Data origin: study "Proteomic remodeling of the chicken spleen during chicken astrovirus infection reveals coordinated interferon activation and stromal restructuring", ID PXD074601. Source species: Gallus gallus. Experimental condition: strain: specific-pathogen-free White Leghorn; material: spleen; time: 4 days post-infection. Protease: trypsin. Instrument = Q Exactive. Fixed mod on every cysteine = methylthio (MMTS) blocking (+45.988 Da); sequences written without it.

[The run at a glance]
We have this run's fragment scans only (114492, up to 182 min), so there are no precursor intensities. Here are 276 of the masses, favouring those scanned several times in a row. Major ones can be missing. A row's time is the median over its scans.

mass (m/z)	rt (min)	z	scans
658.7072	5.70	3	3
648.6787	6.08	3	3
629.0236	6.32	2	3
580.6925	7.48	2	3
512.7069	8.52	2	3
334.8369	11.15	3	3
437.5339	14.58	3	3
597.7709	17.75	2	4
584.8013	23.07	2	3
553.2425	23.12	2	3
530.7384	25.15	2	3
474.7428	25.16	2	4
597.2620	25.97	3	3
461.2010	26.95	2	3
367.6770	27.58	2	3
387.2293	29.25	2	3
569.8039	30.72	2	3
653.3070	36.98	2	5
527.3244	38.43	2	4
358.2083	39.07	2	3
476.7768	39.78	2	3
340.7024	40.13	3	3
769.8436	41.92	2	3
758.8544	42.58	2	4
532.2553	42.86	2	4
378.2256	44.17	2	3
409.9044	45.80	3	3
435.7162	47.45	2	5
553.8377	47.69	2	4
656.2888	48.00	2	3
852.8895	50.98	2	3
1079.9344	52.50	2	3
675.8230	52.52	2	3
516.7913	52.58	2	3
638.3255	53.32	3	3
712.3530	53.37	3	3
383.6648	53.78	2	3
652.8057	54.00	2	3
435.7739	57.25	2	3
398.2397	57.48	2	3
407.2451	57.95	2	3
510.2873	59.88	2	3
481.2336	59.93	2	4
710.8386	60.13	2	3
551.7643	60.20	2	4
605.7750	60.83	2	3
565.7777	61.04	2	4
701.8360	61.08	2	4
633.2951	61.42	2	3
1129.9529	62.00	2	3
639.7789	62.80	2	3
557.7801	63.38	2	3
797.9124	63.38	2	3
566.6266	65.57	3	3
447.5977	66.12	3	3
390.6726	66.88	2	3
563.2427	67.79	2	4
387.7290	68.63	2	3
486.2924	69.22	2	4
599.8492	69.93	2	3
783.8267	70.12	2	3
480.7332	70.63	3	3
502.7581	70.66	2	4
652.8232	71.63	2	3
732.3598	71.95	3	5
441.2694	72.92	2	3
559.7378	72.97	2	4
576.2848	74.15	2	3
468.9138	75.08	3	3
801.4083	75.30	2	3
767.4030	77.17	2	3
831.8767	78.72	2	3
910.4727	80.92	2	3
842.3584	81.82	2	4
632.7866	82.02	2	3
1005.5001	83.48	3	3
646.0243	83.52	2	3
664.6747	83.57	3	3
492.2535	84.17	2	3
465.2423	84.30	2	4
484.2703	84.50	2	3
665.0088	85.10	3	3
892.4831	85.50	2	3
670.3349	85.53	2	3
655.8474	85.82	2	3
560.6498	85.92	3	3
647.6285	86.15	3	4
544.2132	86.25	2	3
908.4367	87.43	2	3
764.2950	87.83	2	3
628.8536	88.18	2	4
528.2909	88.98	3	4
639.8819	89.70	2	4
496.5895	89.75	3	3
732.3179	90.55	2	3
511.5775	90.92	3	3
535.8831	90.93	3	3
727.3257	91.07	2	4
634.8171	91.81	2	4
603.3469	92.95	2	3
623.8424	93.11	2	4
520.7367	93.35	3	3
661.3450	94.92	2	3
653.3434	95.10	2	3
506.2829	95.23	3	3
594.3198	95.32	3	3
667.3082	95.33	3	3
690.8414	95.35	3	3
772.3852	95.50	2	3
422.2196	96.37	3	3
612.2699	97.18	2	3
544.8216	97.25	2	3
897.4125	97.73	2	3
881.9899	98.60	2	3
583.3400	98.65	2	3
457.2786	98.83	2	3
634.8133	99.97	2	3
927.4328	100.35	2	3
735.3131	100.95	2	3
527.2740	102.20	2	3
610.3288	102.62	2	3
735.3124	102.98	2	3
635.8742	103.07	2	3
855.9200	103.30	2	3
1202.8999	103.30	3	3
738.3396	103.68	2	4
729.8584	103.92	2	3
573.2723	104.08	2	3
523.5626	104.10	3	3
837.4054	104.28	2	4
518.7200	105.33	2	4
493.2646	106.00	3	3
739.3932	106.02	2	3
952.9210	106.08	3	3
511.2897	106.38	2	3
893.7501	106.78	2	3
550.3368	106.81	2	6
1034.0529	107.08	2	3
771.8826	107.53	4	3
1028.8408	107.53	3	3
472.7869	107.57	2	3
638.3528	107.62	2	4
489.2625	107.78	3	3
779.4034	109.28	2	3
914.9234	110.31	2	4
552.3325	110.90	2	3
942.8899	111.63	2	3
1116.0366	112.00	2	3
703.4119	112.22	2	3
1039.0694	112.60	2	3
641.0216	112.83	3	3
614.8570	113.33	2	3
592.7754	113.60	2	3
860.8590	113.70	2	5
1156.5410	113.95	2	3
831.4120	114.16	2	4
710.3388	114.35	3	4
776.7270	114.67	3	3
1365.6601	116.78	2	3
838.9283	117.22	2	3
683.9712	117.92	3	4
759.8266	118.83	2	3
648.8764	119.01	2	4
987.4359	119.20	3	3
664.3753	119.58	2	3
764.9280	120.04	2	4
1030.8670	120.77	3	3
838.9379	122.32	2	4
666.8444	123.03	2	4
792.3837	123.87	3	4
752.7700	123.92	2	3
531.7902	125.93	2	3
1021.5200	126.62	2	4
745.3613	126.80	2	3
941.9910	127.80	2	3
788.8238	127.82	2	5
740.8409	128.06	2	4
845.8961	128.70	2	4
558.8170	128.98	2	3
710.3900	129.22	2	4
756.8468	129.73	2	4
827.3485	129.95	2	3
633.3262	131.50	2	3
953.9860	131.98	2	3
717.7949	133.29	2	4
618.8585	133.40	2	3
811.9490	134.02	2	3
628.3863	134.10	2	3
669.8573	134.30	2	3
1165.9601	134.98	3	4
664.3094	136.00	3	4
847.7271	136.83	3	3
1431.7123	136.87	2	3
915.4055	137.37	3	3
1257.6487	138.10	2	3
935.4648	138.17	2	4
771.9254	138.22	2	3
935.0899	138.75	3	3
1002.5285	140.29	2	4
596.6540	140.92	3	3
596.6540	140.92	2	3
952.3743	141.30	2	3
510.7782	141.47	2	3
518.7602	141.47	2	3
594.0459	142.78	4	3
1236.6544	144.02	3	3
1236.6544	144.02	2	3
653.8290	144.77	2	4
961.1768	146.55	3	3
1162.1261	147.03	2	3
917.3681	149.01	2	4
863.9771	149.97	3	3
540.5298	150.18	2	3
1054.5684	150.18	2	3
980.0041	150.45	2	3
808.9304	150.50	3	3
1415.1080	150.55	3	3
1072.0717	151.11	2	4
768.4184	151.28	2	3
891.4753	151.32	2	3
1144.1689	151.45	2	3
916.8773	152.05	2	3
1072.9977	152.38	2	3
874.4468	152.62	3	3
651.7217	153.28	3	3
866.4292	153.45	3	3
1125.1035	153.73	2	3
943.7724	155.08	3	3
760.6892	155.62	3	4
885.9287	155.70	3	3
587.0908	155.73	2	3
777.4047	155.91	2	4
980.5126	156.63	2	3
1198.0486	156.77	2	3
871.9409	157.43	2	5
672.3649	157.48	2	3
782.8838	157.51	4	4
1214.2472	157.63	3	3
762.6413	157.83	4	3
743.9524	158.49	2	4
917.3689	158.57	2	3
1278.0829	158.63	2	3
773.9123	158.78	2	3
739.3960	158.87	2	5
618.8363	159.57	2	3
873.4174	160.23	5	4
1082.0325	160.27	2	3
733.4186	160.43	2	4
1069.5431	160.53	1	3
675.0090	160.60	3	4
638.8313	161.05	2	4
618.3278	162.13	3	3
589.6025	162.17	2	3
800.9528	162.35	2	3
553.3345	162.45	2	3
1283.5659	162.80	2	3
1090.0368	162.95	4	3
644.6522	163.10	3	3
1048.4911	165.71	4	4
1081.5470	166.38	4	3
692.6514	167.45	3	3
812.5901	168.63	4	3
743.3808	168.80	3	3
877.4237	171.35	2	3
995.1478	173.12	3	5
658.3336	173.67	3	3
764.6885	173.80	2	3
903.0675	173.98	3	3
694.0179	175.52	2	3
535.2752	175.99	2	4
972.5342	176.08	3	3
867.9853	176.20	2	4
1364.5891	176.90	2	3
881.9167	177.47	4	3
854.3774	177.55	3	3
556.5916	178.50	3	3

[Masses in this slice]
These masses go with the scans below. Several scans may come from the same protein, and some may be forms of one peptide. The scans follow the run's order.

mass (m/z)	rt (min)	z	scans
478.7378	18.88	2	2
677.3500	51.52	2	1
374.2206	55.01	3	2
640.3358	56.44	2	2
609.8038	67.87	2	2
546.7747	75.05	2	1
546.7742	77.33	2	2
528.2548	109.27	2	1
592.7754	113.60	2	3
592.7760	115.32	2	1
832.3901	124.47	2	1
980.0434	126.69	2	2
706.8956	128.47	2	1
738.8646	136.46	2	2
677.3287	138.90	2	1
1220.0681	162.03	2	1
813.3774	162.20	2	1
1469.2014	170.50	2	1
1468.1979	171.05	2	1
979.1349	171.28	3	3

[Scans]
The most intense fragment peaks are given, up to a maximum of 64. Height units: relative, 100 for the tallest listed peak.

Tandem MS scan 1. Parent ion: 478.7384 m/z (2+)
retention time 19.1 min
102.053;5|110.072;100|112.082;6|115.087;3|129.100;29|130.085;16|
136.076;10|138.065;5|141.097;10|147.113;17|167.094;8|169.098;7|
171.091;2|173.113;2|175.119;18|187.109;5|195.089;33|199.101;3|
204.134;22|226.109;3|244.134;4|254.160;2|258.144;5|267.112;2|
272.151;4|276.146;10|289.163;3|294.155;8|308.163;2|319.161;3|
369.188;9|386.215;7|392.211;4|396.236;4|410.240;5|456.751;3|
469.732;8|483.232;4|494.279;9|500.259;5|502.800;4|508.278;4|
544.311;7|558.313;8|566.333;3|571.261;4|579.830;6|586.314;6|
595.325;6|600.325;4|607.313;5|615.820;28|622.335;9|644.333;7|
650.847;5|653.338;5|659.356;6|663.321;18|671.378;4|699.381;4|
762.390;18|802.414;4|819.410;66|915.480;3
Possible sequences:
1. HGVYNPNR (prob. 0.99)
From: Malate dehydrogenase (MDH2, E1BVT3)
Annotation: 110.072 (imm. H), 136.076 (imm. Y), 167.094 (a2+), 175.119 (y1+), 195.089 (b2+), 276.146 (b3-H2O+), 289.163 (y2+), 294.155 (b3+), 369.188 (y3-NH3+), 386.215 (y3+), 469.732 (precursor-H2O++), 483.232 (y4-NH3+), 500.259 (y4+), 571.261 (b5+), 663.321 (y5+), 762.390 (y6+), 819.410 (y7+)

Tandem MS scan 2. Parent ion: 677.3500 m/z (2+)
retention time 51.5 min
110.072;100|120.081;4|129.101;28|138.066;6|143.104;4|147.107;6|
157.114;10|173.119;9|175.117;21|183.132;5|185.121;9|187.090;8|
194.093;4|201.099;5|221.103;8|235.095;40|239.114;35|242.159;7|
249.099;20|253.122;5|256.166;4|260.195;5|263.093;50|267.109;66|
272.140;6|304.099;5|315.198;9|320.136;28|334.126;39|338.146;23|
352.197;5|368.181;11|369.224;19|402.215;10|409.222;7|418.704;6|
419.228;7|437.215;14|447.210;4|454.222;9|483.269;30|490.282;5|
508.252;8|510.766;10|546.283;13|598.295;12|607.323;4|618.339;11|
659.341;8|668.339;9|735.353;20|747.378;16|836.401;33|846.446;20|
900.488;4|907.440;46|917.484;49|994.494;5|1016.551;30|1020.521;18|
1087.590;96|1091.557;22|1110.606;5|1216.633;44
Possible sequences:
1. HEAVAVEQAPFR (prob. 0.99)
From: Prolyl 3-hydroxylase OGFOD1 (OGFOD1, F1NBM0)
Annotation: 110.072 (imm. H), 120.081 (imm. F), 175.117 (y1+), 239.114 (a2+), 249.099 (b2-H2O+), 267.109 (b2+), 320.136 (b3-H2O+), 338.146 (b3+), 402.215 (y3-NH3+), 409.222 (a4+), 437.215 (b4+), 490.282 (y4+), 508.252 (b5+), 607.323 (b6+), 618.339 (y5+), 668.339 (precursor-H2O++), 747.378 (y6+), 846.446 (y7+), 917.484 (y8+), 1016.551 (y9+), 1087.590 (y10+), 1216.633 (y11+)
Probable second peptide in the scan: CLALATHDNPPR (2+, m/z 677.32): 334.126 (b3+), 369.224 (y3+), 447.210 (b4+), 483.269 (y4+), 598.295 (y5+), 735.353 (y6+), 836.401 (y7+), 907.440 (y8+), 1020.521 (y9+), 1091.557 (y10+)

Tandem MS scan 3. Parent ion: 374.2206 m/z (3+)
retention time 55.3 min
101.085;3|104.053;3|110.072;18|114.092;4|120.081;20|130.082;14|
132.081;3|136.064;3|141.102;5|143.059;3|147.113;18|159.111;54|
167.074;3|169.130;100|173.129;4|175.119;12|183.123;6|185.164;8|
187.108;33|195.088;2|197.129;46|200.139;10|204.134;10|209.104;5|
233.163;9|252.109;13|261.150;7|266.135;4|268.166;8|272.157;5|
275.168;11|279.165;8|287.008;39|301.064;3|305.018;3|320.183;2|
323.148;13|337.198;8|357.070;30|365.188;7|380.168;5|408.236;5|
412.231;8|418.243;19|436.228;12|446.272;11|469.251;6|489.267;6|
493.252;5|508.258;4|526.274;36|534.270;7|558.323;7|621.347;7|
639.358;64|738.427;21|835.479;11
Possible sequences:
1. VSVPVIGGHAGK (prob. 0.99)
From: Malate dehydrogenase (MDH2, E1BVT3)
Annotation: 110.072 (imm. H), 147.113 (y1+), 159.111 (a2+), 187.108 (b2+), 195.088 (internal-GH), 197.129 (internal-VP), 204.134 (y2+), 209.104 (internal-HA), 252.109 (internal-GGH), 268.166 (b3-H2O+), 275.168 (y3+), 279.165 (y9+++), 320.183 (y7++), 323.148 (internal-GGHA), 412.231 (y4+), 418.243 (y9++), 469.251 (y5+), 526.274 (y6+), 639.358 (y7+), 738.427 (y8+), 835.479 (y9+)

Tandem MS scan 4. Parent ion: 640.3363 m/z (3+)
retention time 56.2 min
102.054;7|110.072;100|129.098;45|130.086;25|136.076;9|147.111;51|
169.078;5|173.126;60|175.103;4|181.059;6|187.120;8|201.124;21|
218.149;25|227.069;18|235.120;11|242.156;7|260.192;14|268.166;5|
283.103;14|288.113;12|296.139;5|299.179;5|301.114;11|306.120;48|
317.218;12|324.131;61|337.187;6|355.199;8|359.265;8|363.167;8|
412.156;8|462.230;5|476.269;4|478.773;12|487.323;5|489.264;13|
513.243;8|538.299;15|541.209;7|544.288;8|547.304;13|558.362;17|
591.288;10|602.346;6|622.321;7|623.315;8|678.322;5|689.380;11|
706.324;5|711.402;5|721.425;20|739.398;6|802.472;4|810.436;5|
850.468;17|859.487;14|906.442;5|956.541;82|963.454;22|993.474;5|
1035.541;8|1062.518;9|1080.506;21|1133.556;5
Possible sequences: no reliable match
Part of the spectrum fits: GEHPGLSIGDVAK (2+, m/z 640.34): 147.111 (y1+), 218.149 (y2+), 317.218 (y3+), 324.131 (b3+), 489.264 (y5+), 591.288 (b6+), 678.322 (b7+), 689.380 (y7+), 802.472 (y8+), 859.487 (y9+), 956.541 (y10+), 963.454 (b10+), 1062.518 (b11+), 1133.556 (b12+)

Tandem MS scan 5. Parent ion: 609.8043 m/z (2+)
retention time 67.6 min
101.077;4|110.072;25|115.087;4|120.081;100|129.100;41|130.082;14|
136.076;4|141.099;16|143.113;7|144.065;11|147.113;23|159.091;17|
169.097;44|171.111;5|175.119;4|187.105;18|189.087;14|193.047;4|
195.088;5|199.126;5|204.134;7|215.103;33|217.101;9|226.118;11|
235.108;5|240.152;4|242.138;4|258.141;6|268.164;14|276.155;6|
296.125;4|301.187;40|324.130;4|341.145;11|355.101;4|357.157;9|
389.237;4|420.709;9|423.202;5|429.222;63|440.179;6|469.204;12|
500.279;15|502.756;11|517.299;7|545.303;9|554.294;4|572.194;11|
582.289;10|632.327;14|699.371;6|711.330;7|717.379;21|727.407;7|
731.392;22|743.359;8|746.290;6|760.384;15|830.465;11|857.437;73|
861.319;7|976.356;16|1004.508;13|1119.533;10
Possible sequences:
1. VDFPQDQLEK (prob. 0.99)
From: Malate dehydrogenase (MDH2, E1BVT3)
Annotation: 120.081 (imm. F), 147.113 (y1+), 215.103 (b2+), 226.118 (internal-PQ), 276.155 (y2+), 341.145 (internal-PQD), 389.237 (y3+), 420.709 (y7-NH3++), 429.222 (y7++), 469.204 (internal-PQDQ), 502.756 (y8++), 517.299 (y4+), 582.289 (internal-PQDQL), 632.327 (y5+), 711.330 (internal-PQDQLE), 743.359 (y6-NH3+), 760.384 (y6+), 857.437 (y7+), 1004.508 (y8+), 1119.533 (y9+)

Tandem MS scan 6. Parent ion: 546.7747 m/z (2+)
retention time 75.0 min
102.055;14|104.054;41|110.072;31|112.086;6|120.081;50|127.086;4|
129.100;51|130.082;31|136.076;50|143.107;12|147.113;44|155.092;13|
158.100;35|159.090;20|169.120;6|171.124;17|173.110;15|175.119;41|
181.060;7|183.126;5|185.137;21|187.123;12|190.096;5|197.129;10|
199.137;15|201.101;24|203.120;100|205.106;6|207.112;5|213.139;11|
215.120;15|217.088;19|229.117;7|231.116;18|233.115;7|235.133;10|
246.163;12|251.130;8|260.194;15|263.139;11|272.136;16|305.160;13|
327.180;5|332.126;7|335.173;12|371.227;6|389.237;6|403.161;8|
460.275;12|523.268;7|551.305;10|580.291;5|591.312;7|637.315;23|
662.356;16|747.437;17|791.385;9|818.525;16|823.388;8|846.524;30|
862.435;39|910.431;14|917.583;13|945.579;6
Possible sequences:
1. MVAEAMAELK (prob. 0.99)
From: Malate dehydrogenase (MDH2, E1BVT3)
Annotation: 102.055 (imm. E), 104.054 (imm. M), 147.113 (y1+), 203.120 (a2+), 231.116 (b2+), 260.194 (y2+), 332.126 (internal-EAM), 371.227 (y3-H2O+), 389.237 (y3+), 403.161 (internal-AEAM), 460.275 (y4+), 591.312 (y5+), 662.356 (y6+), 791.385 (y7+), 862.435 (y8+)

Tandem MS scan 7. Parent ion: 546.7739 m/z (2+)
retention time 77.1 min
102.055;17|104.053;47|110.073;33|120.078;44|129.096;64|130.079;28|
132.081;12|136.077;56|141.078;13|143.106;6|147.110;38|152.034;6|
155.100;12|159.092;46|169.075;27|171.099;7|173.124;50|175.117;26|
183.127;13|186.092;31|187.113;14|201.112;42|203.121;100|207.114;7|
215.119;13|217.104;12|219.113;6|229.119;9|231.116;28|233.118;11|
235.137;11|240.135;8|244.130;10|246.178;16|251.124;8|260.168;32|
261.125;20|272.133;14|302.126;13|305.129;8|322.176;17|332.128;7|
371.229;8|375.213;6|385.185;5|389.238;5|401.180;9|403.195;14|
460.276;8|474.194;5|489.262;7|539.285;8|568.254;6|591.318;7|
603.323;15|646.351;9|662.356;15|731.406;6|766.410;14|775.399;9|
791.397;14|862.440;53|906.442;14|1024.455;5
Same precursor as scan 6, but 2 min later. Recurring here: scan 6's b2+, y1+, y3+, y4+, y5+, y6+, y7+ and y8+.
Possible sequences:
1. MVAEAMAELK (prob. 0.99)
From: Malate dehydrogenase (MDH2, E1BVT3)
Annotation: 102.055 (imm. E), 104.053 (imm. M), 147.110 (y1+), 203.121 (a2+), 231.116 (b2+), 332.128 (internal-EAM), 371.229 (y3-H2O+), 389.238 (y3+), 460.276 (y4+), 591.318 (y5+), 662.356 (y6+), 791.397 (y7+), 862.440 (y8+)

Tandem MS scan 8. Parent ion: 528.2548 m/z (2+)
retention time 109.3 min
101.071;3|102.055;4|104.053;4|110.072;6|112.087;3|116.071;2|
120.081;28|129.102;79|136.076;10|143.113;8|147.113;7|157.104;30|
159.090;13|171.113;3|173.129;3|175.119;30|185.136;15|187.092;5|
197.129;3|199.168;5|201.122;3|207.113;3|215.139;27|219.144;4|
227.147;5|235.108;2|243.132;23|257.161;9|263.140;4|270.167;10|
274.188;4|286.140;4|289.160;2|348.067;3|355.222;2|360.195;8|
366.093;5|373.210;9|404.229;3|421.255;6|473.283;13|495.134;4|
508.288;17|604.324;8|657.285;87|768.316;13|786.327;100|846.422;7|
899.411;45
Possible sequences:
1. GVIECSFVR (prob. 0.99)
From: Malate dehydrogenase (MDH2, E1BVT3)
Annotation: 102.055 (imm. E), 112.087 (imm. R-NH3), 120.081 (imm. F), 129.102 (a2+), 175.119 (y1+), 207.113 (internal-SF-CO), 215.139 (internal-IE-CO), 235.108 (internal-SF), 243.132 (internal-IE), 257.161 (y2-NH3+), 274.188 (y2+), 404.229 (y3-NH3+), 421.255 (y3+), 508.288 (y4+), 657.285 (y5+), 768.316 (y6-H2O+), 786.327 (y6+), 899.411 (y7+)

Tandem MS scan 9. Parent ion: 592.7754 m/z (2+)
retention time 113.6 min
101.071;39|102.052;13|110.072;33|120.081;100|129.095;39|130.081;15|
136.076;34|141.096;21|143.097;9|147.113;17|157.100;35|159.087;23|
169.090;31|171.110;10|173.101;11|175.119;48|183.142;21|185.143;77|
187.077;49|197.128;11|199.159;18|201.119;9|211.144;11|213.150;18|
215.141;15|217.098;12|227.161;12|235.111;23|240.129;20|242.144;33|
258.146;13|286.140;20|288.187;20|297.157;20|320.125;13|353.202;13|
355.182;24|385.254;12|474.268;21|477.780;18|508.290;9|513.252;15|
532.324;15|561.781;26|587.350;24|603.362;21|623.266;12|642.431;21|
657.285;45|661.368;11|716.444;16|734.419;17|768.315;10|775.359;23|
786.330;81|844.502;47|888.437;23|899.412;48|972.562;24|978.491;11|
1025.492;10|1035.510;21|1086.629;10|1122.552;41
Compared with scan 8, the neutral mass is about 129.04 Da heavier. Recurring here: scan 8's y1+, y4+, y5+, y6+ and y7+.
Possible sequences:
1. EGVIECSFVR (prob. 0.99)
From: Malate dehydrogenase (MDH2, E1BVT3)
Annotation: 120.081 (imm. F), 175.119 (y1+), 258.146 (a3+), 286.140 (b3+), 508.290 (y4+), 657.285 (y5+), 768.315 (y6-H2O+), 786.330 (y6+), 899.412 (y7+)

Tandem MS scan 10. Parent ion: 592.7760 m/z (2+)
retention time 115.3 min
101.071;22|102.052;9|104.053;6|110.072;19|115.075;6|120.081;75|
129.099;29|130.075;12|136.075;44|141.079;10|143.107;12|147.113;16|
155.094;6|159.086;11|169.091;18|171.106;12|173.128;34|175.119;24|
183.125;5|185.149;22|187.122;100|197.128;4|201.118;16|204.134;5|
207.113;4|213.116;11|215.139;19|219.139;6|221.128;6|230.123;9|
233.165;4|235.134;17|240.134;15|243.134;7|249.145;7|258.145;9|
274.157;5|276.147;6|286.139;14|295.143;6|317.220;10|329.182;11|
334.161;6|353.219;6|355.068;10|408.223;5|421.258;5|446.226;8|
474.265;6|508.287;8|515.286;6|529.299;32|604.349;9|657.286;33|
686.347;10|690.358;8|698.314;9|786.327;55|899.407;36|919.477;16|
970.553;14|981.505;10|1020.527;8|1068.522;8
Same precursor as scan 9, but 2 min later. Shared peaks include that scan's b3+, y1+, y4+, y5+, y6+ and y7+.
Possible sequences:
1. EGVIECSFVR (prob. 0.99)
From: Malate dehydrogenase (MDH2, E1BVT3)
Annotation: 120.081 (imm. F), 175.119 (y1+), 258.145 (a3+), 286.139 (b3+), 421.258 (y3+), 508.287 (y4+), 657.286 (y5+), 786.327 (y6+), 899.407 (y7+)

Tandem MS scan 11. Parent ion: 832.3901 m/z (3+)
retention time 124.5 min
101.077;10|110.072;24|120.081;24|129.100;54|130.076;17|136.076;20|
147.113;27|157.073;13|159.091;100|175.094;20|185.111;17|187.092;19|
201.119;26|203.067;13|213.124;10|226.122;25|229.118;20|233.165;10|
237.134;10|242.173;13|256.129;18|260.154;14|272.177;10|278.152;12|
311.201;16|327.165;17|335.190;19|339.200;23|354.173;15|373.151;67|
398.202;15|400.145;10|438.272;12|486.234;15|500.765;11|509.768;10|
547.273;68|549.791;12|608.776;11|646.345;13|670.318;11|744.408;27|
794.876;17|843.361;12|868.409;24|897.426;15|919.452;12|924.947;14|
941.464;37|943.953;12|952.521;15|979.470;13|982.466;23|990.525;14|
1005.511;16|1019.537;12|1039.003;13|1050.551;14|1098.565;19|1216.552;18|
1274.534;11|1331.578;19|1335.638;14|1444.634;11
Possible sequences:
1. SDGGTLDLFSTDEHFQPQQIMK via the M+1 peak (prob. 0.99)
From: Prolyl 3-hydroxylase OGFOD1 (OGFOD1, F1NBM0)
Annotation: 110.072 (imm. H), 120.081 (imm. F), 147.113 (y1+), 203.067 (b2+), 260.154 (y4++), 278.152 (y2+), 400.145 (b5-H2O+), 744.408 (y6+), 794.876 (y13++), 868.409 (y14++), 924.947 (y15++), 982.466 (y16++), 1019.537 (y8+), 1039.003 (y17++)

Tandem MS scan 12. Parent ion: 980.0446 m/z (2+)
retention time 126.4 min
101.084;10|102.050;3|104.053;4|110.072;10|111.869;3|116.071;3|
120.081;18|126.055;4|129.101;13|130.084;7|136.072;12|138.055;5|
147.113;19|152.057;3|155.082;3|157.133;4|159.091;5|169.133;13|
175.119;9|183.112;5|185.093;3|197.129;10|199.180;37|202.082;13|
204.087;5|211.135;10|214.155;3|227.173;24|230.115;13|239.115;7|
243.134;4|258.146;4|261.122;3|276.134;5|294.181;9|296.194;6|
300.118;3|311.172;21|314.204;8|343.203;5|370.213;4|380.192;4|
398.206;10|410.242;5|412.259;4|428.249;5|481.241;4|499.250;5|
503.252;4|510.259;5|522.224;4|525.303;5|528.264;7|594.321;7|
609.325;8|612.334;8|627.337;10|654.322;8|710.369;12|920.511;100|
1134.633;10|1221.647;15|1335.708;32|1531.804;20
Possible sequences:
1. IISNPVNSTIPITSEVFK (prob. 0.99)
From: Malate dehydrogenase (MDH2, E1BVT3)
Annotation: 120.081 (imm. F), 129.101 (y1-H2O+), 147.113 (y1+), 169.133 (internal-PV-CO), 197.129 (internal-PV), 199.180 (a2+), 202.082 (internal-SN), 227.173 (b2+), 294.181 (y2+), 296.194 (b3-H2O+), 311.172 (internal-NPV), 314.204 (b3+), 410.242 (b4-H2O+), 428.249 (b4+), 499.250 (internal-PVNST), 525.303 (b5+), 528.264 (internal-PITSE), 609.325 (y5+), 612.334 (internal-PVNSTI), 710.369 (y6+), 920.511 (y8+), 1134.633 (y10+), 1335.708 (y12+)

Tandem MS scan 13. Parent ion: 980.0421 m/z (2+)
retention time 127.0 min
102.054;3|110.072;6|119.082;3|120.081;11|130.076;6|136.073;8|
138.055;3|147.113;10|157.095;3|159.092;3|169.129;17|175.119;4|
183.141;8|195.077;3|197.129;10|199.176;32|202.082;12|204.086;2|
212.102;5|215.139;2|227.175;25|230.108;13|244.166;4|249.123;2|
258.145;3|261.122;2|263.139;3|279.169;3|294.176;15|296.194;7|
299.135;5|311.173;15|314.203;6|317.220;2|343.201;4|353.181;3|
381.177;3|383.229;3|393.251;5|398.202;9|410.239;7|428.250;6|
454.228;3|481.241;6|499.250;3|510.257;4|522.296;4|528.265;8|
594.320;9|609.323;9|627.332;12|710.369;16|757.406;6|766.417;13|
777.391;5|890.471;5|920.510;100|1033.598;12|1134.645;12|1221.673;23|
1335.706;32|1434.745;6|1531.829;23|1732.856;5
The same precursor as scan 12. Recurring here: that scan's b4+, y1+, y2+, y5+, y6+, y8+, y10+ and y12+.
Possible sequences:
1. IISNPVNSTIPITSEVFK (prob. 0.99)
From: Malate dehydrogenase (MDH2, E1BVT3)
Annotation: 102.054 (imm. E), 120.081 (imm. F), 147.113 (y1+), 197.129 (internal-PV), 202.082 (internal-SN), 212.102 (internal-NP), 215.139 (internal-TI), 227.175 (b2+), 294.176 (y2+), 296.194 (b3-H2O+), 299.135 (internal-SNP), 311.173 (internal-NPV), 314.203 (b3+), 393.251 (y3+), 398.202 (internal-SNPV), 410.239 (b4-H2O+), 428.250 (b4+), 499.250 (internal-PVNST), 522.296 (y4+), 528.265 (internal-PITSE), 609.323 (y5+), 627.332 (internal-PITSEV), 710.369 (y6+), 757.406 (y14-H2O++), 766.417 (y14++), 920.510 (y8+), 1033.598 (y9+), 1134.645 (y10+), 1221.673 (y11+), 1335.706 (y12+), 1531.829 (y14+)

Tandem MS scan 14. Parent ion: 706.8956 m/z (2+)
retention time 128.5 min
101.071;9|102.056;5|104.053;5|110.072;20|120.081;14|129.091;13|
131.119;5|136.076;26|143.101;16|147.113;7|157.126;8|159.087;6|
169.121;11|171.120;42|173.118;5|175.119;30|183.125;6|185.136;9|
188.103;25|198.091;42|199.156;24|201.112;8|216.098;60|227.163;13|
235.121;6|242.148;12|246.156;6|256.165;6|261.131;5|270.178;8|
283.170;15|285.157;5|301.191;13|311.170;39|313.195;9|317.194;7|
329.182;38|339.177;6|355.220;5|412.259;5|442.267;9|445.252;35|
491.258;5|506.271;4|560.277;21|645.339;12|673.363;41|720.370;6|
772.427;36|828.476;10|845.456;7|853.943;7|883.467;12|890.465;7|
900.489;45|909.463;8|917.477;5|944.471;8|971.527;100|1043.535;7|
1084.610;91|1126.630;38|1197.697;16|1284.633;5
Possible sequences:
1. NTILAQVLDQAAR (prob. 0.99)
From: Programmed cell death 5 (PDCD5, A0A8V1A468)
Annotation: 101.071 (imm. Q), 175.119 (y1+), 188.103 (a2+), 216.098 (b2+), 246.156 (y2+), 301.191 (a3+), 311.170 (b3-H2O+), 317.194 (y3+), 329.182 (b3+), 442.267 (b4+), 445.252 (y4+), 560.277 (y5+), 673.363 (y6+), 772.427 (y7+), 883.467 (y8-NH3+), 900.489 (y8+), 971.527 (y9+), 1084.610 (y10+), 1197.697 (y11+)

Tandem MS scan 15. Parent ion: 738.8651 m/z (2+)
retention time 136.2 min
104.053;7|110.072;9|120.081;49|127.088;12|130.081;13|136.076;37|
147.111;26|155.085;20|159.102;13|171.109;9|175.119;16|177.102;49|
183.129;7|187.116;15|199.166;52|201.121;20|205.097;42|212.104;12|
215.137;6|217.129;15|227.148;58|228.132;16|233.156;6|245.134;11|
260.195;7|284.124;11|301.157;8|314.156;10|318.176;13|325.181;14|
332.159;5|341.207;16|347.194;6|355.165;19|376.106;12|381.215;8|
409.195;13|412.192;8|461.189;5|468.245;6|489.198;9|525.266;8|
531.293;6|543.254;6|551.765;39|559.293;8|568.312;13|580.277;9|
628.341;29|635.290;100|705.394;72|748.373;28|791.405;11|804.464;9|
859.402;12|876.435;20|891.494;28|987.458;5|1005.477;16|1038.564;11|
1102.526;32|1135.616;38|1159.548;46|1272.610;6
Possible sequences:
1. GFLGPEQLPECLK (prob. 0.99)
From: Malate dehydrogenase (MDH2, E1BVT3)
Annotation: 120.081 (imm. F), 147.111 (y1+), 177.102 (a2+), 205.097 (b2+), 260.195 (y2+), 284.124 (internal-GPE), 318.176 (b3+), 409.195 (y3+), 468.245 (internal-PEQL), 543.254 (y9-NH3++), 551.765 (y9++), 580.277 (y10++), 635.290 (y5+), 748.373 (y6+), 859.402 (y7-NH3+), 876.435 (y7+), 987.458 (y8-H2O+), 1005.477 (y8+), 1102.526 (y9+), 1159.548 (y10+), 1272.610 (y11+)
Probable second peptide in the scan: LLNPFSVPNLYAK (2+, m/z 738.42): 381.215 (y3+), 705.394 (y6+), 804.464 (y7+), 891.494 (y8+), 1038.564 (y9+), 1135.616 (y10+)

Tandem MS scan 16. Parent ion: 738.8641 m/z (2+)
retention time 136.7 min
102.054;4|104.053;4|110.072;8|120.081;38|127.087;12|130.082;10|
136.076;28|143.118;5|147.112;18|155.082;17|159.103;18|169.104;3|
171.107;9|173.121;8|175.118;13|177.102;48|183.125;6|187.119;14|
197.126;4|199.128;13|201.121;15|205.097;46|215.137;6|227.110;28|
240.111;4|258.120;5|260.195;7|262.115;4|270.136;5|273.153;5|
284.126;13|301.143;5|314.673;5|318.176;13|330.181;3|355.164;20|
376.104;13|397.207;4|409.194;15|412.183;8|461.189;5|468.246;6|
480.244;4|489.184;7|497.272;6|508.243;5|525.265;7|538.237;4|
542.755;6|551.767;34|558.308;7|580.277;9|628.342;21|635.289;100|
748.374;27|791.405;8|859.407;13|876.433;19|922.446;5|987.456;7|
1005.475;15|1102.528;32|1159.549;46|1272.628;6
The same precursor as scan 15. Recurring here: scan 15's y6+, y7+, y8+, y9+, y9++, y10+, y10++ and y11+.
Possible sequences:
1. GFLGPEQLPECLK (prob. 0.99)
From: Malate dehydrogenase (MDH2, E1BVT3)
Annotation: 102.054 (imm. E), 120.081 (imm. F), 127.087 (internal-GP-CO), 147.112 (y1+), 155.082 (internal-GP), 177.102 (a2+), 205.097 (b2+), 260.195 (y2+), 284.126 (internal-GPE), 355.164 (internal-PEQ), 397.207 (internal-LGPE), 409.194 (y3+), 412.183 (internal-GPEQ), 468.246 (internal-PEQL), 489.184 (internal-LPEC), 538.237 (y4+), 551.767 (y9++), 580.277 (y10++), 635.289 (y5+), 748.374 (y6+), 859.407 (y7-NH3+), 876.433 (y7+), 987.456 (y8-H2O+), 1005.475 (y8+), 1102.528 (y9+), 1159.549 (y10+), 1272.628 (y11+)

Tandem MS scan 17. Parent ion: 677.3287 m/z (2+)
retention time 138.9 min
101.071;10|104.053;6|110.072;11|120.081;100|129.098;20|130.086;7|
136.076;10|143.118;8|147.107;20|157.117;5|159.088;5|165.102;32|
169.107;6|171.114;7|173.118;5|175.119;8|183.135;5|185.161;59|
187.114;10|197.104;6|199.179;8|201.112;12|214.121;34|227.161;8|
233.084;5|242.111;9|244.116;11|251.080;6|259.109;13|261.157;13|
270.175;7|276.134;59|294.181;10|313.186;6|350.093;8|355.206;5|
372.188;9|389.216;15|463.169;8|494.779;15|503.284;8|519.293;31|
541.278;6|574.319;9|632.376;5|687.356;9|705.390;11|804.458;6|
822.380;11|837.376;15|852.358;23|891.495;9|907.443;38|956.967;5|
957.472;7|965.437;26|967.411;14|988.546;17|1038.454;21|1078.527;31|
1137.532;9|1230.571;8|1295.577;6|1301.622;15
Possible sequences:
1. FQLLCEALENK (prob. 0.99)
From: Prolyl 3-hydroxylase OGFOD1 (OGFOD1, F1NBM0)
Annotation: 101.071 (imm. Q), 120.081 (imm. F), 130.086 (y1-NH3+), 259.109 (b2-NH3+), 261.157 (y2+), 276.134 (b2+), 372.188 (b3-NH3+), 389.216 (b3+), 463.169 (internal-LCEA), 503.284 (y4+), 574.319 (y5+), 852.358 (y7+), 965.437 (y8+), 1078.527 (y9+)

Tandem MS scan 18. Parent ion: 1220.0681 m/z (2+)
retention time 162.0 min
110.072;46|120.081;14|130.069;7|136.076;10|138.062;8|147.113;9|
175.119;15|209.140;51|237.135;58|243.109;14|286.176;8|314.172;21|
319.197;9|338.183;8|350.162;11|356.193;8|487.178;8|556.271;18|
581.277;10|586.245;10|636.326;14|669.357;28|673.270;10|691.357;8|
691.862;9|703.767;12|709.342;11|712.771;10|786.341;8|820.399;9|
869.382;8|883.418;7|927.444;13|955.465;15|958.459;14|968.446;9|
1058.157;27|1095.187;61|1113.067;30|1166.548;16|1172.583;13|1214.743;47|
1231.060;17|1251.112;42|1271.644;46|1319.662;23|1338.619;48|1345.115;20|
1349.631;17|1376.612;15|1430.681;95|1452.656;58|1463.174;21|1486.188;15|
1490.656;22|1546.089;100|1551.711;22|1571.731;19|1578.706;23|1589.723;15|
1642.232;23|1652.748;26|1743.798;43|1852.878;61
Possible sequences:
1. GEDEELLTVNPEDNCLALVYR via the M+1 peak (prob. 0.85)
From: Prolyl 3-hydroxylase OGFOD1 (OGFOD1, F1NBM0)
Annotation: 136.076 (imm. Y), 175.119 (y1+), 338.183 (y2+), 673.270 (b6+), 786.341 (b7+), 869.382 (b8-H2O+), 883.418 (y15++), 968.446 (b9-H2O+), 1338.619 (y11+), 1452.656 (y12+), 1551.711 (y13+), 1652.748 (y14+)

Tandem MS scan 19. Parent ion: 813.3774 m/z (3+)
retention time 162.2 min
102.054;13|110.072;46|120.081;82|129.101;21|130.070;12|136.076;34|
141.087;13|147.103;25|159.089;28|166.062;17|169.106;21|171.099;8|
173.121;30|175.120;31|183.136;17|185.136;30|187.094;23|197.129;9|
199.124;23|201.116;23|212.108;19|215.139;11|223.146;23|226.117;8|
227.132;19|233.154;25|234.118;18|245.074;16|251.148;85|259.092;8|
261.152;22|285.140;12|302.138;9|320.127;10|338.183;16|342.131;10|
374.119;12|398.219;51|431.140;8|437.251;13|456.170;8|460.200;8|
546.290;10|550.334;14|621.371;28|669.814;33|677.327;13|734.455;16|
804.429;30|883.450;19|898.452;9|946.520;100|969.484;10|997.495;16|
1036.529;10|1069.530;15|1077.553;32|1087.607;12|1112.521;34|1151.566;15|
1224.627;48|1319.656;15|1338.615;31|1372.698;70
Possible sequences:
1. GEDEELLTVNPEDNCLALVYR (prob. 0.99)
From: Prolyl 3-hydroxylase OGFOD1 (OGFOD1, F1NBM0)
Annotation: 102.054 (imm. E), 136.076 (imm. Y), 175.120 (y1+), 338.183 (y2+), 431.140 (b4+), 437.251 (y3+), 550.334 (y4+), 621.371 (y5+), 669.814 (y11++), 734.455 (y6+), 883.450 (y7+), 997.495 (y8+), 1112.521 (y9+), 1338.615 (y11+)

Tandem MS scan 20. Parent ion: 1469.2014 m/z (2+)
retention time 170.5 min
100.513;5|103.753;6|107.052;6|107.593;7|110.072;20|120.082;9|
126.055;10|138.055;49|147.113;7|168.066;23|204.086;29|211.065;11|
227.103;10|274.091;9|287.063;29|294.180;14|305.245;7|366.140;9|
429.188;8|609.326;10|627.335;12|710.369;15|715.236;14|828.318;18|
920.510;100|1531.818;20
Possible sequences:
1. HCPEAMICIISNPVNSTIPITSEVFK via the M+2 peak (prob. 0.90)
From: Malate dehydrogenase (MDH2, E1BVT3)
Annotation: 110.072 (imm. H), 120.082 (imm. F), 147.113 (y1+), 227.103 (internal-PE), 287.063 (b2+), 294.180 (y2+), 609.326 (y5+), 627.335 (internal-PITSEV), 710.369 (y6+), 715.236 (b6+), 828.318 (b7+), 920.510 (y8+), 1531.818 (y14+)

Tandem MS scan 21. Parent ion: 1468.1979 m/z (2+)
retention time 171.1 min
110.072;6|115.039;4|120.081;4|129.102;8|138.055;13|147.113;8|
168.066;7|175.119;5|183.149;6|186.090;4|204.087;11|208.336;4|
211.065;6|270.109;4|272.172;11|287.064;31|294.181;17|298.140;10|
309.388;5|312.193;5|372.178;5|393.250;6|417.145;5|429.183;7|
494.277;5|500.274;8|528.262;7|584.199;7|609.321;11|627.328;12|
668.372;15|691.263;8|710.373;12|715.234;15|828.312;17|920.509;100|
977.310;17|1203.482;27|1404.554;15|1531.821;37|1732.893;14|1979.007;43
Against scan 12, the neutral mass is about 976.31 Da heavier. Shared peaks include scan 12's y1+, y2+, y5+, y6+ and y8+. Moved by the same mass: scan 12's b2+ to 1203.482 (b10+ here), b4+ to 1404.554 (b12+ here).
Possible sequences:
1. HCPEAMICIISNPVNSTIPITSEVFK (prob. 0.99)
From: Malate dehydrogenase (MDH2, E1BVT3)
Annotation: 110.072 (imm. H), 120.081 (imm. F), 129.102 (y1-H2O+), 147.113 (y1+), 287.064 (b2+), 294.181 (y2+), 298.140 (internal-PEA), 312.193 (internal-TIP), 393.250 (y3+), 528.262 (internal-PITSE), 584.199 (b5+), 609.321 (y5+), 691.263 (internal-PEAMIC), 710.373 (y6+), 715.234 (b6+), 828.312 (b7+), 920.509 (y8+), 977.310 (b8+), 1203.482 (b10+), 1404.554 (b12+), 1531.821 (y14+), 1732.893 (y16+)

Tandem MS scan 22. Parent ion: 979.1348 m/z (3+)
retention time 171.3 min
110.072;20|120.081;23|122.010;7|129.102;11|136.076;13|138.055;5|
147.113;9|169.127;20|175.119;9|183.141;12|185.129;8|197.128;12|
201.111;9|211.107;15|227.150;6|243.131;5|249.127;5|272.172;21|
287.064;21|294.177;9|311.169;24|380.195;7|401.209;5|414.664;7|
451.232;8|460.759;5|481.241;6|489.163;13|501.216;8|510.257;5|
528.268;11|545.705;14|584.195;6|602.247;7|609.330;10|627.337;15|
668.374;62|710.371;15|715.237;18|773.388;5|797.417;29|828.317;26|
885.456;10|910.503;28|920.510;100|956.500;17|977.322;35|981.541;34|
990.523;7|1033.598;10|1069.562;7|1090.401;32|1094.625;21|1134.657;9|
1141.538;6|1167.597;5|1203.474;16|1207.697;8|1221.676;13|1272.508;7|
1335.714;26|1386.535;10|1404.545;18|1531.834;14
The same neutral mass as scan 21, at another charge and at about the same time. The peaks in common include scan 21's b10+, b12+, y1+, y2+, y5+, y6+, y8+ and y14+.
Possible sequences:
1. HCPEAMICIISNPVNSTIPITSEVFK (prob. 0.99)
From: Malate dehydrogenase (MDH2, E1BVT3)
Annotation: 110.072 (imm. H), 120.081 (imm. F), 129.102 (y1-H2O+), 147.113 (y1+), 197.128 (y3++), 287.064 (b2+), 294.177 (y2+), 414.664 (b7++), 460.759 (y8++), 489.163 (b8++), 528.268 (internal-PITSE), 545.705 (b9++), 584.195 (b5+), 602.247 (b10++), 609.330 (y5+), 627.337 (internal-PITSEV), 710.371 (y6+), 715.237 (b6+), 828.317 (b7+), 920.510 (y8+), 977.322 (b8+), 1033.598 (y9+), 1090.401 (b9+), 1134.657 (y10+), 1167.597 (y21-H2O++), 1203.474 (b10+), 1221.676 (y11+), 1272.508 (b11-H2O+), 1335.714 (y12+), 1386.535 (b12-H2O+), 1404.545 (b12+), 1531.834 (y14+)

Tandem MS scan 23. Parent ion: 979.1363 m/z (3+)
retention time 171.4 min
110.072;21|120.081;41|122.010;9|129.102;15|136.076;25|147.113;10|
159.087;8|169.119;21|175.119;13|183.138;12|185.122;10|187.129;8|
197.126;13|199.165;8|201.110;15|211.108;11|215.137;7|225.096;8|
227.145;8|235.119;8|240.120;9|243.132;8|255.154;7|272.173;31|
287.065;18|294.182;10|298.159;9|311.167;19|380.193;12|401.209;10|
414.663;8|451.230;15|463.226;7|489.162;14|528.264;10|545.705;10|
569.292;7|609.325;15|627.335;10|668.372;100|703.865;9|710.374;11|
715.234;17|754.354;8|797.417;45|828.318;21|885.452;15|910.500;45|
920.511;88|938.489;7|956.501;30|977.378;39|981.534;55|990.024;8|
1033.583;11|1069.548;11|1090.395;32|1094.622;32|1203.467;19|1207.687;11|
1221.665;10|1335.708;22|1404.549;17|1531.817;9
The same precursor as scan 22 and at about the same time. Shared peaks include scan 22's y3++, y5+, y6+, y8+, y9+, y11+, y12+ and y14+.
Possible sequences:
1. HCPEAMICIISNPVNSTIPITSEVFK (prob. 0.99)
From: Malate dehydrogenase (MDH2, E1BVT3)
Annotation: 110.072 (imm. H), 120.081 (imm. F), 129.102 (y1-H2O+), 147.113 (y1+), 197.126 (y3++), 215.137 (internal-TI), 287.065 (b2+), 294.182 (y2+), 414.663 (b7++), 489.162 (b8++), 528.264 (internal-PITSE), 545.705 (b9++), 609.325 (y5+), 627.335 (internal-PITSEV), 668.372 (y12++), 710.374 (y6+), 715.234 (b6+), 828.318 (b7+), 920.511 (y8+), 1033.583 (y9+), 1090.395 (b9+), 1203.467 (b10+), 1221.665 (y11+), 1335.708 (y12+), 1404.549 (b12+), 1531.817 (y14+)

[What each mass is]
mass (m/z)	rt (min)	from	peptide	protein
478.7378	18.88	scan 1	HGVYNPNR	MDH2
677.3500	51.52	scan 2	HEAVAVEQAPFR	OGFOD1
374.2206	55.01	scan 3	VSVPVIGGHAGK	MDH2
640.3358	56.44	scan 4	unknown	-
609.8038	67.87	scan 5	VDFPQDQLEK	MDH2
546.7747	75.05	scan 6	MVAEAMAELK	MDH2
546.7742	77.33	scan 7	MVAEAMAELK	MDH2
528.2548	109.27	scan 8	GVIECSFVR	MDH2
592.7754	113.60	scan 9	EGVIECSFVR	MDH2
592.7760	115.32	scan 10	EGVIECSFVR	MDH2
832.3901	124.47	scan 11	SDGGTLDLFSTDEHFQPQQIMK via the M+1 peak	OGFOD1
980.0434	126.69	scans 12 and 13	IISNPVNSTIPITSEVFK	MDH2
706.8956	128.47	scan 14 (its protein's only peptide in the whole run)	NTILAQVLDQAAR	PDCD5 (rests on one peptide)
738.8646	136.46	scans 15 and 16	GFLGPEQLPECLK	MDH2
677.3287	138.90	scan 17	FQLLCEALENK	OGFOD1
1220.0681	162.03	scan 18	GEDEELLTVNPEDNCLALVYR via the M+1 peak	OGFOD1
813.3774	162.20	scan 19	GEDEELLTVNPEDNCLALVYR	OGFOD1
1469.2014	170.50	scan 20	HCPEAMICIISNPVNSTIPITSEVFK via the M+2 peak	MDH2
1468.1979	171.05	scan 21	HCPEAMICIISNPVNSTIPITSEVFK	MDH2
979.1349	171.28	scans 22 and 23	HCPEAMICIISNPVNSTIPITSEVFK	MDH2

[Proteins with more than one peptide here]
- Scans 1, 3, 5, 6, 7, 8, 9, 10, 12, 13, 15, 16, 20, 21, 22 and 23: 9 peptides of Malate dehydrogenase (MDH2, E1BVT3). These scans cover residues 78-90, 130-155, 157-164, 191-202, 215-224, 269-278 and 314-323 of its 337 residues.
- Scans 2, 11, 17, 18 and 19: 4 peptides of Prolyl 3-hydroxylase OGFOD1 (OGFOD1, F1NBM0). These scans cover residues 51-62, 177-198, 304-314 and 480-500 of its 537 residues.